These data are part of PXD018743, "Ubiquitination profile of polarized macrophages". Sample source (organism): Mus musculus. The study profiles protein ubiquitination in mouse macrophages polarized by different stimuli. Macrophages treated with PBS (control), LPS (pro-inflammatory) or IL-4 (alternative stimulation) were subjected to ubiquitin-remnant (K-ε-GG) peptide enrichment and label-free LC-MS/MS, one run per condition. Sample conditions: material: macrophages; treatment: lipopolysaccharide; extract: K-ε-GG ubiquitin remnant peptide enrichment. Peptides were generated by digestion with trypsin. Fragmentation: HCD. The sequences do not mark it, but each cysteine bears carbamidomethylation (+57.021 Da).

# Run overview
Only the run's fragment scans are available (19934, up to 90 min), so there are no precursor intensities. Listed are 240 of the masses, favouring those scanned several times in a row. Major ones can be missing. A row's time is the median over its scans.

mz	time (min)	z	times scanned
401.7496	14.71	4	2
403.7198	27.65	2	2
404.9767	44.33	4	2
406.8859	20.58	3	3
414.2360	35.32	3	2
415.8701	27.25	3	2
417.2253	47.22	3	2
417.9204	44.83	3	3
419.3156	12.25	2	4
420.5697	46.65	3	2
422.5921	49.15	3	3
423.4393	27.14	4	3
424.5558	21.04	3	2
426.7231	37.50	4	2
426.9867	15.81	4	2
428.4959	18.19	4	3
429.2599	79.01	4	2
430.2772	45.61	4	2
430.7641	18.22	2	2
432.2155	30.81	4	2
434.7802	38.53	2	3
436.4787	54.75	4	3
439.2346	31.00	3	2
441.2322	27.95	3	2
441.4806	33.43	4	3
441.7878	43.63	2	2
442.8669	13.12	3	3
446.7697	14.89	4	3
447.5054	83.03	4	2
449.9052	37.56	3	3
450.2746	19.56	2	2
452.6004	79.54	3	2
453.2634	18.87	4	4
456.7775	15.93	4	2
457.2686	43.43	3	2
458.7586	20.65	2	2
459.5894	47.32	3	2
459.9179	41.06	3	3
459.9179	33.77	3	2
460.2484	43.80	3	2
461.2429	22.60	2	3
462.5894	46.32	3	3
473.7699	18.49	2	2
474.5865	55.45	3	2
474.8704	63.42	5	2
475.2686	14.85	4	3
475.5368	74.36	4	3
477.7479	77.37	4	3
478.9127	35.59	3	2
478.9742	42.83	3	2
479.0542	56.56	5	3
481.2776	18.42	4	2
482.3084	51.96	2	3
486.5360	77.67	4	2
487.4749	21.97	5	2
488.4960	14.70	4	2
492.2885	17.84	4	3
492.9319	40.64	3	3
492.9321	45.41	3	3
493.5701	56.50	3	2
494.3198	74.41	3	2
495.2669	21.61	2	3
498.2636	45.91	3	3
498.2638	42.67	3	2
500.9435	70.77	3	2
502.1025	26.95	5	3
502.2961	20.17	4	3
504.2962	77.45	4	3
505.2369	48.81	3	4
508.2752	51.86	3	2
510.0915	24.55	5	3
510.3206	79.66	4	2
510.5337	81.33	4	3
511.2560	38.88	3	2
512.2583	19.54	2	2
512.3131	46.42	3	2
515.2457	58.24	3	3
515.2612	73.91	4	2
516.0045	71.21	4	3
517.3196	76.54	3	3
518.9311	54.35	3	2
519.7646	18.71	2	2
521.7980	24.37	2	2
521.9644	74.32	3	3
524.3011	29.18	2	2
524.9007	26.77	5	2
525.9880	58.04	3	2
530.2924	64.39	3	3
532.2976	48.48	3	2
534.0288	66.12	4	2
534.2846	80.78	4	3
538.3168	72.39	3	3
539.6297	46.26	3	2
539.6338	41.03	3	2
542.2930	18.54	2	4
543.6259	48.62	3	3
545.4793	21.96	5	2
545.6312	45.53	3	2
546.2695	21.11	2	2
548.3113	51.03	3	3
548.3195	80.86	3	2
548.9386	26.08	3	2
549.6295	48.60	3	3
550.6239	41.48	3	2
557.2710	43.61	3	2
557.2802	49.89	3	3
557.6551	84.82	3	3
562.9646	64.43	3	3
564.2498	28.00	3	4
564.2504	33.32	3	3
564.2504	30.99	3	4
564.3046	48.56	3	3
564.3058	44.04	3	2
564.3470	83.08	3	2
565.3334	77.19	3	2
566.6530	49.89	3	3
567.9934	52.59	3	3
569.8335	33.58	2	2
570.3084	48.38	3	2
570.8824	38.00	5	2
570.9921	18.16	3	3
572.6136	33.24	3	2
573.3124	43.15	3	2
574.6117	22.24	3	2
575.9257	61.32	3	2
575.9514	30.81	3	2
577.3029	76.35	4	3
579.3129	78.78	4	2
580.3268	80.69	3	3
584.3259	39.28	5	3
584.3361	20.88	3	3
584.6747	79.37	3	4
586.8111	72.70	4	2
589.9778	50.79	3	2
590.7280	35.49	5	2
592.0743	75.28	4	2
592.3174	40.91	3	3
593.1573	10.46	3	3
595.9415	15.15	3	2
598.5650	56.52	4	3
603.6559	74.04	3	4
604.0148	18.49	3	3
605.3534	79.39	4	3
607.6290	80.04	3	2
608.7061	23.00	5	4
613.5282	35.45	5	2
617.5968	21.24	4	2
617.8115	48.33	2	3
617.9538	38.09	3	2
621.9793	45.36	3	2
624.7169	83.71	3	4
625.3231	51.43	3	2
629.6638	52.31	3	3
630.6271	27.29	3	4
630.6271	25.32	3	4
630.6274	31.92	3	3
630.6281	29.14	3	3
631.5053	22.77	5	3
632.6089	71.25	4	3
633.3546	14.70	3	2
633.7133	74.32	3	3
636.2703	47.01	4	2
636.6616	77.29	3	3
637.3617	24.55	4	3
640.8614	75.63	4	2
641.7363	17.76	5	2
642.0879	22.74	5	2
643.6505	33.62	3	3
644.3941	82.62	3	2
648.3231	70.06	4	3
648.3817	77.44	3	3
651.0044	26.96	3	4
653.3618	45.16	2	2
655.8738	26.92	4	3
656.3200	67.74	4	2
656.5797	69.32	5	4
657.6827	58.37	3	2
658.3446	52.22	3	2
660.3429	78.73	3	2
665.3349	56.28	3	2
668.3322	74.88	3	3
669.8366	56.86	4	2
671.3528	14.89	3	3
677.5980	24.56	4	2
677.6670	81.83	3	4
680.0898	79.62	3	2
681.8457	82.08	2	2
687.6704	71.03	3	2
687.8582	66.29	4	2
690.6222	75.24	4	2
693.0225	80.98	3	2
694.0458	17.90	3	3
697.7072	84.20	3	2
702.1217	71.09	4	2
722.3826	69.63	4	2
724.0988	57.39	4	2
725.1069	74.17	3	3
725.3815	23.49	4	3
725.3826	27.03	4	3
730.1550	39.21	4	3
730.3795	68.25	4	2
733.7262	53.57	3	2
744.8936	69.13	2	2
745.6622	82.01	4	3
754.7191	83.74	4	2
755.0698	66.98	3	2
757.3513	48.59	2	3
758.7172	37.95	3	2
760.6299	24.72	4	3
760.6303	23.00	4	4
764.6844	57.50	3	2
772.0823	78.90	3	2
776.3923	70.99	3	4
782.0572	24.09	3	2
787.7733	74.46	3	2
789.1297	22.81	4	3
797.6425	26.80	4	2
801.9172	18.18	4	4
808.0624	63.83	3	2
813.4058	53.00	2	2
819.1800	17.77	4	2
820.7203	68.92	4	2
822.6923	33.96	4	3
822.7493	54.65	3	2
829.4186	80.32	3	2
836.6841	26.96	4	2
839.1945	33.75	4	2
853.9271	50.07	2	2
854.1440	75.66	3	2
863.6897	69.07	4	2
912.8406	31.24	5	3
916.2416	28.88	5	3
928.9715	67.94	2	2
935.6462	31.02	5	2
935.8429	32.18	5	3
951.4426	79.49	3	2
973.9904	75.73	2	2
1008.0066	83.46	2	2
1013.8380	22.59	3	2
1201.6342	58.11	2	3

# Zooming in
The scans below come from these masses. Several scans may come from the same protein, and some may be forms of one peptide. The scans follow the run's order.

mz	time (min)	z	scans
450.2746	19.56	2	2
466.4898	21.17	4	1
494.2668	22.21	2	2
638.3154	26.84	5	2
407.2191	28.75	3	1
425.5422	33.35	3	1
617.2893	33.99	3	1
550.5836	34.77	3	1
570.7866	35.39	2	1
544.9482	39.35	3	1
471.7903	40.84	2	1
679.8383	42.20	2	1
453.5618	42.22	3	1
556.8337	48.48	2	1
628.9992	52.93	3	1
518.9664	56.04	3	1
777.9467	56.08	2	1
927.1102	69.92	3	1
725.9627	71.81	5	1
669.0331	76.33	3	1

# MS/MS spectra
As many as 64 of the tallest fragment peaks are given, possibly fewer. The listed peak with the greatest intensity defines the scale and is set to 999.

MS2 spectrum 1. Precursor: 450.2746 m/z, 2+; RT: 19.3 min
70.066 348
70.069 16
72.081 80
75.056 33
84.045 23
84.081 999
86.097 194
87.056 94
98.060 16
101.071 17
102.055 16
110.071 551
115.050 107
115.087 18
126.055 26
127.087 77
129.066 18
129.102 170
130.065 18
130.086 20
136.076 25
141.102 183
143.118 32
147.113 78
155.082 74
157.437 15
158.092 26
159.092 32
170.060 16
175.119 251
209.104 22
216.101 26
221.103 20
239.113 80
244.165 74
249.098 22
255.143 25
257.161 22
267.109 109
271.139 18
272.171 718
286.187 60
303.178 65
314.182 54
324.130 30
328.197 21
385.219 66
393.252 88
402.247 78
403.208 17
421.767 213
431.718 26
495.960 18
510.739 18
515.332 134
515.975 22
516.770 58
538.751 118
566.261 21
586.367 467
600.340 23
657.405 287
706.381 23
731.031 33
Fragment assignments: {"y1": 175.119, "y2": 303.178, "y3": 402.247, "y4": 515.332, "y5": 586.367, "y6": 657.405, "b2": 314.182, "b3": 385.219, "y1-NH3": 158.092, "a2": 286.187, "V immonium": 72.081, "Q-NH3 immonium": 84.045, "L/I immonium": 86.097, "Q immonium": 101.071}
Peptide call: K(gg)AALVQR
Estimated probability: 0.95
Protein: Ribosomal protein S6 kinase alpha-4 (Rps6ka4, Q9Z2B9) (or a close relative)

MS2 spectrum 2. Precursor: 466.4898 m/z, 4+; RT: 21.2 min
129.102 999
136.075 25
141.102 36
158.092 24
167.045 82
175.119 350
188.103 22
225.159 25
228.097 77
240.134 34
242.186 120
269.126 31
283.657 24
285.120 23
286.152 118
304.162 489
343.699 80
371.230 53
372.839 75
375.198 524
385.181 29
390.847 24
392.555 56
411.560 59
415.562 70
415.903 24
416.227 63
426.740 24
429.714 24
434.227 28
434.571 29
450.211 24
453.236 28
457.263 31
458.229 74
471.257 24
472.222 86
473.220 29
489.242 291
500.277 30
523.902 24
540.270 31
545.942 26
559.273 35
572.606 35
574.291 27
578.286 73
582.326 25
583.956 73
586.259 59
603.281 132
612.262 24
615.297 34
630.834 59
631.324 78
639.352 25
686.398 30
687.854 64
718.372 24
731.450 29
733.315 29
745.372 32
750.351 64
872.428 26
Fragment assignments: {"y1": 175.119, "y2": 304.162, "y3": 375.198, "y3²⁺": 188.103, "y4": 489.242, "y5": 603.281, "y6": 750.351, "y13³⁺": 583.956, "b2": 242.186, "b3": 371.230, "b4": 500.277, "b5": 615.297, "b9²⁺": 630.834, "b10²⁺": 687.854, "y1-NH3": 158.092, "y2-H2O": 286.152, "y5-NH3": 586.259, "b2-NH3": 225.159}
Peptide call: LKEEDKQK(gg)FNNAER
Estimated probability: 0.75
Lower-ranked matches: LKEEDK(gg)QKFNNAER - 0.25
The site of the modification is ambiguous.
Protein: Caspase-4 (Casp4, P70343)

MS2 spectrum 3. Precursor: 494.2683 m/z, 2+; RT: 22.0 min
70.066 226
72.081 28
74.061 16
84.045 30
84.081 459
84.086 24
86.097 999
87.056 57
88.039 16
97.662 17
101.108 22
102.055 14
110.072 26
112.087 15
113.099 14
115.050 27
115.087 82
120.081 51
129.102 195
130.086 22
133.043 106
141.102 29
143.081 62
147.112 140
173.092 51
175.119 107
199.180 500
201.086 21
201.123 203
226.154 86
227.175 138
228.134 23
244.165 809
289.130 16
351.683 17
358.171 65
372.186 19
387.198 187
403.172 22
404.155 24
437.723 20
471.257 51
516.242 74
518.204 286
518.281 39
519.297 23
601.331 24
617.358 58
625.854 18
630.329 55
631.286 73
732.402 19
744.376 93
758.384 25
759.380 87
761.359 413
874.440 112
Fragment assignments: {"y1": 147.112, "y2": 244.165, "y4": 601.331, "y5": 761.359, "y6": 874.440, "y6²⁺": 437.723, "b2": 227.175, "b5": 744.376, "y1-H2O": 129.102, "y1-NH3": 130.086, "y2-H2O": 226.154, "a2": 199.180, "int K(gg)D": 358.171, "int CK(gg)": 403.172, "int CK(gg)D": 518.204, "int LCK(gg)D": 631.286, "P immonium": 70.066, "K-NH3 immonium": 84.081, "L/I immonium": 86.097, "D immonium": 88.039, "K immonium": 101.108, "C(cam) immonium": 133.043}
Peptide call: LLCK(gg)DPK
Estimated probability: 0.99
Protein: Ribosomal protein S6 kinase alpha-4 (Rps6ka4, Q9Z2B9)

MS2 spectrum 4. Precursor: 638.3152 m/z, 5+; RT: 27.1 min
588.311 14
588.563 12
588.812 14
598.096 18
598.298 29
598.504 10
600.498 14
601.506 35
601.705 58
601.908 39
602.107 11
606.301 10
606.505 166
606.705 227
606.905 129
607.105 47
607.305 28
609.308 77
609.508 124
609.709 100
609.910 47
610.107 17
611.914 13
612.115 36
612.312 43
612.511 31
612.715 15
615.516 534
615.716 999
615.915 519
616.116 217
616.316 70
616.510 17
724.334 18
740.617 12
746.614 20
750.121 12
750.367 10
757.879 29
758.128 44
Fragment assignments: no ion series assigned
Peptide call: unassigned

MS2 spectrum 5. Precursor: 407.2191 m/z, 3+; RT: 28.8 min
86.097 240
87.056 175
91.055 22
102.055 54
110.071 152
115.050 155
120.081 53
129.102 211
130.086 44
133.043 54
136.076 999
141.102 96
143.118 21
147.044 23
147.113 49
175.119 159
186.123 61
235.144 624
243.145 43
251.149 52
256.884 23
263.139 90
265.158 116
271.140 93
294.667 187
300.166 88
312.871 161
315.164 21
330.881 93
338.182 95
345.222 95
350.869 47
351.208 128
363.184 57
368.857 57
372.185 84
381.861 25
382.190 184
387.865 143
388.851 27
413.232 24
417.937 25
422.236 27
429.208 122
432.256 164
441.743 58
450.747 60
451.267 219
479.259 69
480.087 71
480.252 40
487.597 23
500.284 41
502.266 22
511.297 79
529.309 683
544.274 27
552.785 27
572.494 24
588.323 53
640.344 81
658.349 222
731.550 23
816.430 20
Fragment assignments: {"y1": 175.119, "y3": 345.222, "y4": 432.256, "y5": 529.309, "y5²⁺": 265.158, "y6": 658.349, "y7²⁺": 450.747, "y8²⁺": 479.259, "b2": 263.139, "y5-H2O": 511.297, "y6-H2O": 640.344, "y7-H2O²⁺": 441.743, "b7-H2O²⁺": 429.208, "a2": 235.144, "int GK(gg)": 300.166, "int K(gg)E": 372.185, "L/I immonium": 86.097, "E immonium": 102.055, "Y immonium": 136.076}
Peptide call: YVGK(gg)EPSGLR
Estimated probability: 0.99
Protein: Glutaminase kidney isoform, mitochondrial (Gls, D3Z7P3)

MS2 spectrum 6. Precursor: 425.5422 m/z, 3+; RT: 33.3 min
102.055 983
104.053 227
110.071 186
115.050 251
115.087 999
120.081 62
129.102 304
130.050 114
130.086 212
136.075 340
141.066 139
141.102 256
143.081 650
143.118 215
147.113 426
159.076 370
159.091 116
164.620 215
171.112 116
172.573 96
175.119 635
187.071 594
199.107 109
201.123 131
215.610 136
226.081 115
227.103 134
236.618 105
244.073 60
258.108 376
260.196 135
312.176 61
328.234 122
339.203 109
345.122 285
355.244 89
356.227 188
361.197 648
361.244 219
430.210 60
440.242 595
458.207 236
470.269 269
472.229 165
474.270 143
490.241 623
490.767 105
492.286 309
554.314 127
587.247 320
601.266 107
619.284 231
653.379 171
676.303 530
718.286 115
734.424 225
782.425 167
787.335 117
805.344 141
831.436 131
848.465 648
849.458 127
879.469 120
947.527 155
Fragment assignments: {"y1": 175.119, "y2": 361.197, "y3": 490.241, "y4": 619.284, "y5": 676.303, "y6": 805.344, "b2": 356.227, "b3": 470.269, "y3-H2O": 472.229, "y3-H2O²⁺": 236.618, "y4-H2O": 601.266, "y6-H2O": 787.335, "b2-NH3": 339.203, "a2": 328.234, "E immonium": 102.055, "W immonium": 159.091}
Peptide call: K(gg)LNEGEEWR
Estimated probability: 0.99
Protein: Interferon-induced GTP-binding protein Mx2 (Mx2, Q9WVP9)

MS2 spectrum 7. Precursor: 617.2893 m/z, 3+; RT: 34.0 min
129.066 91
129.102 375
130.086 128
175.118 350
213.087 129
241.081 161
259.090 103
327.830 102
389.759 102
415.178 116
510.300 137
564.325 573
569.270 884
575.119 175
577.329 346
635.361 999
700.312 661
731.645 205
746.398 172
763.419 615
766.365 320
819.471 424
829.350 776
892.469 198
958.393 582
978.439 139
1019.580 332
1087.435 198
Fragment assignments: {"y1": 175.118, "y3": 564.325, "y4": 635.361, "y5": 763.419, "y6": 892.469, "b5": 569.270, "b6": 700.312, "b7": 829.350, "b7²⁺": 415.178, "b8": 958.393, "b9": 1087.435, "y5-NH3": 746.398, "int EE-H2O": 241.081, "int EE": 259.090}
Peptide call: RPAEDMEEEQAFK(gg)R
Estimated probability: 0.99
Protein: Heterogeneous nuclear ribonucleoprotein K (Hnrnpk, P61979)

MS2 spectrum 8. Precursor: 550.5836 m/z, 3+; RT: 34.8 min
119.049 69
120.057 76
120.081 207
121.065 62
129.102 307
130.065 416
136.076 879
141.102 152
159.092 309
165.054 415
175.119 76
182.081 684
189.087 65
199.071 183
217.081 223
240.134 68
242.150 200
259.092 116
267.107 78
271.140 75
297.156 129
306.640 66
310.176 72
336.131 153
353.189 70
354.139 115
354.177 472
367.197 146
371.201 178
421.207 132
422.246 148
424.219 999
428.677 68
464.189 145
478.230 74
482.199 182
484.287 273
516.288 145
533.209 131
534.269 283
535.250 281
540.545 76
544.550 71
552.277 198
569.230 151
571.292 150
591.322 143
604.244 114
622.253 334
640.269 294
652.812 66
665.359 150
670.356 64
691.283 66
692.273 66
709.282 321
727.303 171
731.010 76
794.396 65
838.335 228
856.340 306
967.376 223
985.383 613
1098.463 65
Fragment assignments: {"y1": 182.081, "y2": 424.219, "y3": 552.277, "y4": 665.359, "y5": 794.396, "b2": 217.081, "b3": 354.139, "b4": 482.199, "b5": 569.230, "b6": 640.269, "b7": 727.303, "b8": 856.340, "b8²⁺": 428.677, "b9": 985.383, "b10": 1098.463, "y3-H2O": 534.269, "y3-NH3": 535.250, "b2-H2O": 199.071, "b3-H2O": 336.131, "b4-H2O": 464.189, "b6-H2O": 622.253, "b7-H2O": 709.282, "b8-H2O": 838.335, "b9-H2O": 967.376, "a2": 189.087, "int LQ": 242.150, "int EE": 259.092, "int QK(gg)": 371.201, "int LQK(gg)": 484.287, "Y immonium": 136.076}
Peptide call: ESHQSASEELQK(gg)Y
Estimated probability: 0.99
Protein: Interferon-induced GTP-binding protein Mx2 (Mx2, Q9WVP9)

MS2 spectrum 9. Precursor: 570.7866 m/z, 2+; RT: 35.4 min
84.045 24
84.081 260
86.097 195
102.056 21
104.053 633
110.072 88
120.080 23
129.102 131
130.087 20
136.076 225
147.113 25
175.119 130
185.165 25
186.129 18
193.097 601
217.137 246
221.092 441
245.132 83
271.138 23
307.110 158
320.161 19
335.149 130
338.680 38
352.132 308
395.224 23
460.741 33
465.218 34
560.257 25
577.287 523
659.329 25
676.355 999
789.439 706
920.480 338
Fragment assignments: {"y1": 175.119, "y2": 335.149, "y3": 577.287, "y4": 676.355, "y4²⁺": 338.680, "y5": 789.439, "y5²⁺": 395.224, "y6": 920.480, "y6²⁺": 460.741, "b2": 221.092, "b3": 352.132, "b4": 465.218, "y3-NH3": 560.257, "y4-NH3": 659.329, "a2": 193.097, "int MI-CO": 217.137, "int MI": 245.132, "L/I immonium": 86.097, "M immonium": 104.053, "Y immonium": 136.076}
Peptide call: GYMIVK(gg)CR
Estimated probability: 0.99
Protein: Interferon-induced GTP-binding protein Mx2 (Mx2, Q9WVP9) (or a close relative)

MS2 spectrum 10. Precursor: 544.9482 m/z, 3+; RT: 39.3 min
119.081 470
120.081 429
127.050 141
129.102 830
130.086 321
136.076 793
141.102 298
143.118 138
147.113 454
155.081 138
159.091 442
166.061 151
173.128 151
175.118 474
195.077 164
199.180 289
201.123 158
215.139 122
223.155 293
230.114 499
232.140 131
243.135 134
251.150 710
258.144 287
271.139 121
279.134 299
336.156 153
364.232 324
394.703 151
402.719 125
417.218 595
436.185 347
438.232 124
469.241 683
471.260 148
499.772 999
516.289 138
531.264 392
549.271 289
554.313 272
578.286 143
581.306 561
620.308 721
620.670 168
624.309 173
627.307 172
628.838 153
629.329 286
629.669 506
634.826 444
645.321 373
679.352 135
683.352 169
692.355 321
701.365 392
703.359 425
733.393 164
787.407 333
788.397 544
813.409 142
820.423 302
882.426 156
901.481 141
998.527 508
Fragment assignments: {"y1": 175.118, "y2": 232.140, "y4": 417.218, "y6": 788.397, "y6²⁺": 394.703, "y7": 901.481, "y8": 998.527, "y8²⁺": 499.772, "y9²⁺": 581.306, "b2": 230.114, "y10-H2O²⁺": 628.838, "y10-NH3²⁺": 629.329, "b11-H2O²⁺": 692.355, "Y immonium": 136.076}
Peptide call: TQEIYPIK(gg)EANGR
Estimated probability: 0.90
Protein: Caspase-4 (Casp4, P70343)

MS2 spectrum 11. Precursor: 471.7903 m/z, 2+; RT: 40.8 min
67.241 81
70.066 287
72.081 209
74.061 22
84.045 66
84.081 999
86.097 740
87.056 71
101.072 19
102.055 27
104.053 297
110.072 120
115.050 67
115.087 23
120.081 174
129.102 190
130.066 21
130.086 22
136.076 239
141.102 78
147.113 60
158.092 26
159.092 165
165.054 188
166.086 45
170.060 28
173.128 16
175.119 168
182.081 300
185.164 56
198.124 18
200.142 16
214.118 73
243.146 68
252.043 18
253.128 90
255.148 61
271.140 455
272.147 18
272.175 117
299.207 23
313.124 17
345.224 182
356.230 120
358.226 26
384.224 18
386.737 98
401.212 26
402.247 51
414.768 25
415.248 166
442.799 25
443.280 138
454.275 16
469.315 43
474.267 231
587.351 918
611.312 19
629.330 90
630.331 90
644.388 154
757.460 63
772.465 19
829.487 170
Fragment assignments: {"y1": 175.119, "y3": 345.224, "y4": 474.267, "y5": 587.351, "y6": 829.487, "y6²⁺": 415.248, "b2": 356.230, "b3": 469.315, "y1-NH3": 158.092, "E-H2O immonium": 84.045, "L/I immonium": 86.097, "E immonium": 102.055}
Peptide call: LK(gg)LEGLR
Estimated probability: 0.98
Protein: Ribosomal protein S6 kinase alpha-4 (Rps6ka4, Q9Z2B9)

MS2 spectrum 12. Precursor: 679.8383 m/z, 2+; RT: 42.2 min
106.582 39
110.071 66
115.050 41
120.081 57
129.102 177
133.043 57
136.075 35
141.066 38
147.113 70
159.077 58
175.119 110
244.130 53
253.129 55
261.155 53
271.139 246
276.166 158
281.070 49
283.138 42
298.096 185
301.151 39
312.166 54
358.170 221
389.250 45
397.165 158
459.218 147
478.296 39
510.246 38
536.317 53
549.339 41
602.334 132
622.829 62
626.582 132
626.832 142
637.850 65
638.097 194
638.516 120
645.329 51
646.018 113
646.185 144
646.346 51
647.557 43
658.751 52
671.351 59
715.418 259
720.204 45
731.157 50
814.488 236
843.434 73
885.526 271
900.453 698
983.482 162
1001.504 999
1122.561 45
Fragment assignments: {"y1": 175.119, "y2": 276.166, "y3": 389.250, "y4": 536.317, "y7": 843.434, "y8": 900.453, "y9": 1001.504, "b2": 358.170, "b3": 459.218, "int GG": 115.050, "int TG-H2O": 141.066, "int TG": 159.077, "F immonium": 120.081, "Y immonium": 136.075}
Peptide call: DK(gg)TGGSYFITR
Estimated probability: 0.99
Protein: Caspase-4 (Casp4, P70343)

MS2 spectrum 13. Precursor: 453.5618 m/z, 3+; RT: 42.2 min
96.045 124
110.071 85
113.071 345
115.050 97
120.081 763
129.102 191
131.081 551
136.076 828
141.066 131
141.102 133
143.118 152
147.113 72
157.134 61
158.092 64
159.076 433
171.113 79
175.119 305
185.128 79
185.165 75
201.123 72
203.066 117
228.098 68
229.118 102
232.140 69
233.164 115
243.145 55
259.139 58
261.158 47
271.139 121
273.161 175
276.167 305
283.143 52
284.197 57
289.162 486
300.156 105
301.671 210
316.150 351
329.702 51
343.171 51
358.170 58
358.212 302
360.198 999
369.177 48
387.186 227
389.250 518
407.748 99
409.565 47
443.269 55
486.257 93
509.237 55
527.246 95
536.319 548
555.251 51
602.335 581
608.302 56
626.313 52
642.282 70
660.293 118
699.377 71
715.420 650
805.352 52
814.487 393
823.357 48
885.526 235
The same neutral mass as scan 12, in a different charge state and at about the same time. Shared peaks include scan 12's b2, y1, y2, y3 and y4.
Fragment assignments: {"y1": 175.119, "y2": 276.167, "y3": 389.250, "y4": 536.319, "y5": 699.377, "b2": 358.170, "b6": 660.293, "b7": 823.357, "y1-NH3": 158.092, "y2-NH3": 259.139, "b5-H2O": 555.251, "b6-H2O": 642.282, "b7-H2O": 805.352, "F immonium": 120.081, "Y immonium": 136.076}
Peptide call: DK(gg)TGGSYFITR
Estimated probability: 0.99
Protein: Caspase-4 (Casp4, P70343)

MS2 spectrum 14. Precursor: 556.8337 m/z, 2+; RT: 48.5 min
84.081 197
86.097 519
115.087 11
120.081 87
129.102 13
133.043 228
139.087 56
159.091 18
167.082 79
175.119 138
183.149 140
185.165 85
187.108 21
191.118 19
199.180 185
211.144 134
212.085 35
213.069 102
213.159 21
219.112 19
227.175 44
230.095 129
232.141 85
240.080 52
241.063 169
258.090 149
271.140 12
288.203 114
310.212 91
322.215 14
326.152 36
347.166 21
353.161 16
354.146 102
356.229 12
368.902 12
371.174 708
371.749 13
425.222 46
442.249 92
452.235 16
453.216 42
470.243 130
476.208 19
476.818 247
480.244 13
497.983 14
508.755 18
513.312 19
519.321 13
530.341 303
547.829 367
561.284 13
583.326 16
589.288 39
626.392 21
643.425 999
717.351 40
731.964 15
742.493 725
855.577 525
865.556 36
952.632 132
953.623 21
Fragment assignments: {"y1": 175.119, "y2": 288.203, "y3": 530.341, "y4": 643.425, "y4²⁺": 322.215, "y5": 742.493, "y5²⁺": 371.749, "y6": 855.577, "y7": 952.632, "y7²⁺": 476.818, "b2": 258.090, "b3": 371.174, "b4": 470.243, "b5": 583.326, "y3-NH3": 513.312, "y4-NH3": 626.392, "b2-H2O": 240.080, "b3-H2O": 353.161, "b4-H2O": 452.235, "a1": 133.043, "a2": 230.095, "a4": 442.249, "precursor-H2O²⁺": 547.829, "int PL-CO": 183.149, "int LV-CO": 185.165, "int PL": 211.144, "int LV": 213.159, "int PLV": 310.212, "int LK(gg)": 356.229, "L/I immonium": 86.097}
Peptide call: CPLVLK(gg)LR
Estimated probability: 0.99
Protein: Interferon-induced GTP-binding protein Mx2 (Mx2, Q9WVP9) (or a close relative)

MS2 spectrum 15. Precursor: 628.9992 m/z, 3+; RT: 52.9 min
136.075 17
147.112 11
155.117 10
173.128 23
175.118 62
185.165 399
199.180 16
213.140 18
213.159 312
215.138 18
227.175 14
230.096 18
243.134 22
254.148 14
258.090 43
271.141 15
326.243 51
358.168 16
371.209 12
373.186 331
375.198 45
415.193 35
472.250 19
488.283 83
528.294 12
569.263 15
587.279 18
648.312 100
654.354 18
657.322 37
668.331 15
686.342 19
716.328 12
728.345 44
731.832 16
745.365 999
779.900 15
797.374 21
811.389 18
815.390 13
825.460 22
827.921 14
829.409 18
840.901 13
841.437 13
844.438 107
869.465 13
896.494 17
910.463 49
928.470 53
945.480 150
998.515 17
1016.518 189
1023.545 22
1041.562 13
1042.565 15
Fragment assignments: {"y1": 175.118, "y3": 375.198, "y4": 488.283, "y5": 648.312, "y6": 745.365, "y6²⁺": 373.186, "y7": 844.438, "y8": 945.480, "y9": 1016.518, "b2": 213.159, "b3": 326.243, "b7": 869.465, "b9": 1041.562, "y3-NH3": 358.168, "y6-NH3": 728.345, "y9-H2O": 998.515, "b9-H2O": 1023.545, "a2": 185.165, "int LL-CO": 199.180, "int LE-CO": 215.138, "int LL": 227.175, "int PC-CO": 230.096, "int LE": 243.134, "int PC": 258.090, "int DGK(gg)": 415.193, "int GK(gg)AT": 472.250, "b9 isotope": 1042.565}
Peptide call: VLLEDGK(gg)ATVPCLAER
Estimated probability: 0.99
Protein: Interferon-induced GTP-binding protein Mx2 (Mx2, Q9WVP9)

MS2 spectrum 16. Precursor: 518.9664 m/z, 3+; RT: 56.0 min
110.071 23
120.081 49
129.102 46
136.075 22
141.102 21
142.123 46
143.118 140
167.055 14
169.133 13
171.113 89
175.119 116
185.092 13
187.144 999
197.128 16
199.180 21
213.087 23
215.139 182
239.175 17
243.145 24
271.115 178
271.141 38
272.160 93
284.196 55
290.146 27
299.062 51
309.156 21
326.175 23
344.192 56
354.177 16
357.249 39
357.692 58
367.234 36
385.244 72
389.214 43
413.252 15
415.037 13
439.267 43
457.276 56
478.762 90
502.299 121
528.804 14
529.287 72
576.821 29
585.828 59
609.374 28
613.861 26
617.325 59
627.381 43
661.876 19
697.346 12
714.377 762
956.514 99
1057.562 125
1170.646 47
Fragment assignments: {"y1": 175.119, "y2": 290.146, "y3": 389.214, "y4": 502.299, "y5": 617.325, "y6": 714.377, "y6²⁺": 357.692, "y7": 956.514, "y7²⁺": 478.762, "y8": 1057.562, "y8²⁺": 529.287, "y9": 1170.646, "y9²⁺": 585.828, "b2": 215.139, "b3": 272.160, "b4": 385.244, "y6-NH3": 697.346, "y9-H2O²⁺": 576.821, "y11-H2O²⁺": 661.876, "b2-H2O": 197.128, "b4-H2O": 367.234, "a2": 187.144, "a4": 357.249, "int IG-CO": 143.118, "int IG": 171.113, "int PD-CO": 185.092, "int PD": 213.087, "int IGI": 284.196, "int TK(gg)": 344.192, "int LTK(gg)-H2O": 439.267, "int LTK(gg)": 457.276}
Peptide call: TIGILTK(gg)PDLVDR
Estimated probability: 0.99
Protein: Interferon-induced GTP-binding protein Mx2 (Mx2, Q9WVP9)

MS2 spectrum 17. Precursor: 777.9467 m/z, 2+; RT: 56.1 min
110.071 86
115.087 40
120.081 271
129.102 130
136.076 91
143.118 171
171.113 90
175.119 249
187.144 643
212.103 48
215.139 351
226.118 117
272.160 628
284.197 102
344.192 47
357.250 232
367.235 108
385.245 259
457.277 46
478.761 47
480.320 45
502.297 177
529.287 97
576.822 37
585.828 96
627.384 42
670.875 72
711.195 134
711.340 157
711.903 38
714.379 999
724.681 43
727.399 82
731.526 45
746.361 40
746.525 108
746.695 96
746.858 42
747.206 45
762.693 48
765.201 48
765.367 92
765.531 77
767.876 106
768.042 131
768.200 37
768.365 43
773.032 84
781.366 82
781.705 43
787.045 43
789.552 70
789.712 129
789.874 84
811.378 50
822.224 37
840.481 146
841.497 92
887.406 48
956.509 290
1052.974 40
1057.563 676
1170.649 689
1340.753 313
Same neutral mass as scan 16, in a different charge state and at about the same time. Recurring here: that scan's y4, y6, y7, y7²⁺, y8, y8²⁺, y9 and y9²⁺.
Fragment assignments: {"y1": 175.119, "y4": 502.297, "y6": 714.379, "y7": 956.509, "y7²⁺": 478.761, "y8": 1057.563, "y8²⁺": 529.287, "y9": 1170.649, "y9²⁺": 585.828, "y11": 1340.753, "y11²⁺": 670.875, "b2": 215.139, "b3": 272.160, "b4": 385.245, "y9-H2O²⁺": 576.822, "b4-H2O": 367.235, "b5-H2O": 480.320, "a2": 187.144, "a4": 357.250, "int IG-CO": 143.118, "int IG": 171.113, "int IGI": 284.197, "int TK(gg)": 344.192, "int LTK(gg)": 457.277}
Peptide call: TIGILTK(gg)PDLVDR
Estimated probability: 0.99
Protein: Interferon-induced GTP-binding protein Mx2 (Mx2, Q9WVP9)

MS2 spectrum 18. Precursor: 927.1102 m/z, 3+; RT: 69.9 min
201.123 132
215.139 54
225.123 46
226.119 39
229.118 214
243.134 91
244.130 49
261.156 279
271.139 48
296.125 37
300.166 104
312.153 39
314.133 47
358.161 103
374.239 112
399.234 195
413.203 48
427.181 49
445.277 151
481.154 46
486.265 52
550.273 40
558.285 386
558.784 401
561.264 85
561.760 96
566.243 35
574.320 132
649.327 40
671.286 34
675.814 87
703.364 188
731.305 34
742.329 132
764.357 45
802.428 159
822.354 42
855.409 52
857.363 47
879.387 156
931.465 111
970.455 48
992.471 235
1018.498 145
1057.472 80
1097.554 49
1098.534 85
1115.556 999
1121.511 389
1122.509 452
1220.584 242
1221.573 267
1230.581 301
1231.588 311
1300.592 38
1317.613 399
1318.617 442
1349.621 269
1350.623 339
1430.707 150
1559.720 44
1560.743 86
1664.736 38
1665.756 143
Fragment assignments: {"y2": 261.156, "y3": 374.239, "y4": 445.277, "y5": 574.320, "y6": 703.364, "y7": 802.428, "y8": 931.465, "y9": 1018.498, "y10": 1115.556, "y10²⁺": 558.285, "y11": 1230.581, "y12": 1317.613, "y13": 1430.707, "y14": 1559.720, "b2": 300.166, "b3": 399.234, "b4": 486.265, "b5": 649.327, "b6": 764.357, "b7": 879.387, "b8": 992.471, "b9": 1121.511, "b9²⁺": 561.264, "b10": 1220.584, "b11": 1349.621, "b14": 1664.736, "y2-NH3": 244.130, "y10-H2O": 1097.554, "y10-NH3": 1098.534, "y12-NH3": 1300.592, "y19-NH3²⁺": 1057.472, "y22-H2O²⁺": 1231.588, "int LS": 201.123, "int IE-CO": 215.139, "int IE-H2O": 225.123, "int DI": 229.118, "int IE": 243.134, "int PSE-H2O": 296.125, "int PSE": 314.133, "int DIE": 358.161, "int LSDP": 413.203, "int SYDD": 481.154, "int PSEVEE": 671.286, "y10²⁺ isotope": 558.784, "b9 isotope": 1122.509, "y12 isotope": 1318.617, "b11 isotope": 1350.623}
Peptide call: GK(gg)VSYDDIEVELSDPSEVEEAINK
Estimated probability: 0.99
Protein: Interferon-induced GTP-binding protein Mx2 (Mx2, Q9WVP9) (or a close relative)

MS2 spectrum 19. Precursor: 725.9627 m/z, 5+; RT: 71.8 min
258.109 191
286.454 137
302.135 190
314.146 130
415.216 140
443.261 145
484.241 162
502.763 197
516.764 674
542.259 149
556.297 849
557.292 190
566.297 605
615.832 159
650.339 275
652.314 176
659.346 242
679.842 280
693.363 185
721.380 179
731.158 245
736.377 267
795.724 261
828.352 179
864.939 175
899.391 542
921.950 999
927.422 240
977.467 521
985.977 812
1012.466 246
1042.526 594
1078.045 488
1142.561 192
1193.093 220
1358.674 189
Fragment assignments: {"y4": 556.297, "y5": 693.363, "y9": 1358.674, "y9²⁺": 679.842, "y10²⁺": 736.377, "y12²⁺": 864.939, "y13²⁺": 921.950, "y14²⁺": 985.977, "y15²⁺": 1042.526, "y16²⁺": 1078.045, "y17²⁺": 1142.561, "y18²⁺": 1193.093, "y18³⁺": 795.724, "b3": 314.146, "b5": 542.259, "b8": 927.422, "y14-NH3²⁺": 977.467, "b6-H2O": 652.314, "int QE": 258.109, "int TEA": 302.135, "int LTEA": 415.216}
Peptide call: GQQDIQEQLSLTEALQNEQIFFK(gg)EHPHFR with an M+1 precursor
Estimated probability: 0.99
Protein: Interferon-induced GTP-binding protein Mx2 (Mx2, Q9WVP9)

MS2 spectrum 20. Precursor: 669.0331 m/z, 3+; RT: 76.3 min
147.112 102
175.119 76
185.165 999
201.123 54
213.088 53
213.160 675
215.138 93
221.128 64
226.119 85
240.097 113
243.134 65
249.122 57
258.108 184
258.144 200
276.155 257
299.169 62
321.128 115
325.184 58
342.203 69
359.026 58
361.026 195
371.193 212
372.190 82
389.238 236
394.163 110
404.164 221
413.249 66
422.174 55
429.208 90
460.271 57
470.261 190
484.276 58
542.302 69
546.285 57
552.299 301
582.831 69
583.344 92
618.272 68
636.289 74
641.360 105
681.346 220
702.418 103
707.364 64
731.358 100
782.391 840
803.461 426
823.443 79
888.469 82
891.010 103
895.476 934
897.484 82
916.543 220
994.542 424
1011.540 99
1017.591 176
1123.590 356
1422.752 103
Fragment assignments: {"y1": 147.112, "y2": 276.155, "y3": 389.238, "y4": 552.299, "y5": 681.346, "y6": 782.391, "y7": 895.476, "y8": 994.542, "y9": 1123.590, "y11": 1422.752, "b2": 213.160, "b3": 342.203, "b4": 470.261, "b5": 583.344, "b8": 1011.540, "y2-H2O": 258.144, "y13-H2O²⁺": 823.443, "a2": 185.165, "int LT": 215.138, "int EQ-H2O": 240.097, "int LE": 243.134, "int EQ": 258.108, "int QLG": 299.169, "int LEQ": 371.193, "int K(gg)E": 372.190, "int TEY": 394.163, "int LGK(gg)": 413.249, "int GK(gg)E": 429.208, "int LEQL": 484.276}
Peptide call: VLEQLGK(gg)EVLTEYLEK
Estimated probability: 0.99
Protein: Caspase-4 (Casp4, P70343)

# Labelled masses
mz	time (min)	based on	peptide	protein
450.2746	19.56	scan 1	K(gg)AALVQR	Rps6ka4 (or a close relative)
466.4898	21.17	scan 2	LKEEDKQK(gg)FNNAER (site uncertain)	Casp4
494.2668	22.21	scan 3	LLCK(gg)DPK	Rps6ka4
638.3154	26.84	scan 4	no label	-
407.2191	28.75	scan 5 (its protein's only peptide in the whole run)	YVGK(gg)EPSGLR	Gls (rests on one peptide)
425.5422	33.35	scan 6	K(gg)LNEGEEWR	Mx2
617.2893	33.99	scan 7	RPAEDMEEEQAFK(gg)R	Hnrnpk
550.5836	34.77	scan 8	ESHQSASEELQK(gg)Y	Mx2
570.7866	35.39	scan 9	GYMIVK(gg)CR	Mx2 (or a close relative)
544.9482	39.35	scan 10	TQEIYPIK(gg)EANGR	Casp4
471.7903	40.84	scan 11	LK(gg)LEGLR	Rps6ka4
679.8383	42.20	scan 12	DK(gg)TGGSYFITR	Casp4
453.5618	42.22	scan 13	DK(gg)TGGSYFITR	Casp4
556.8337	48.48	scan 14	CPLVLK(gg)LR	Mx2 (or a close relative)
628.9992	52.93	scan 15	VLLEDGK(gg)ATVPCLAER	Mx2
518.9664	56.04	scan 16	TIGILTK(gg)PDLVDR	Mx2
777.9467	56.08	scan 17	TIGILTK(gg)PDLVDR	Mx2
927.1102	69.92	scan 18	GK(gg)VSYDDIEVELSDPSEVEEAINK	Mx2 (or a close relative)
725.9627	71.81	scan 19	GQQDIQEQLSLTEALQNEQIFFK(gg)EHPHFR with an M+1 precursor	Mx2
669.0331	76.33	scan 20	VLEQLGK(gg)EVLTEYLEK	Casp4

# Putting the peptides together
- Scans 1, 3 and 11: 3 peptides of Ribosomal protein S6 kinase alpha-4 (Rps6ka4, Q9Z2B9). These scans cover residues 69-75, 276-282 and 663-669 of its 773 residues. 1 of the peptides could also come from a close relative.
- Scans 2, 10, 12, 13 and 20: 4 peptides of Caspase-4 (Casp4, P70343). These scans cover residues 13-28, 37-50, 118-130 and 311-321 of its 373 residues.
- Scans 6, 8, 9, 14, 15, 16, 17, 18 and 19: 8 peptides of Interferon-induced GTP-binding protein Mx2 (Mx2, Q9WVP9). These scans cover residues 98-138, 235-247, 267-319 and 341-353 of its 655 residues. 3 of the peptides could also come from a close relative.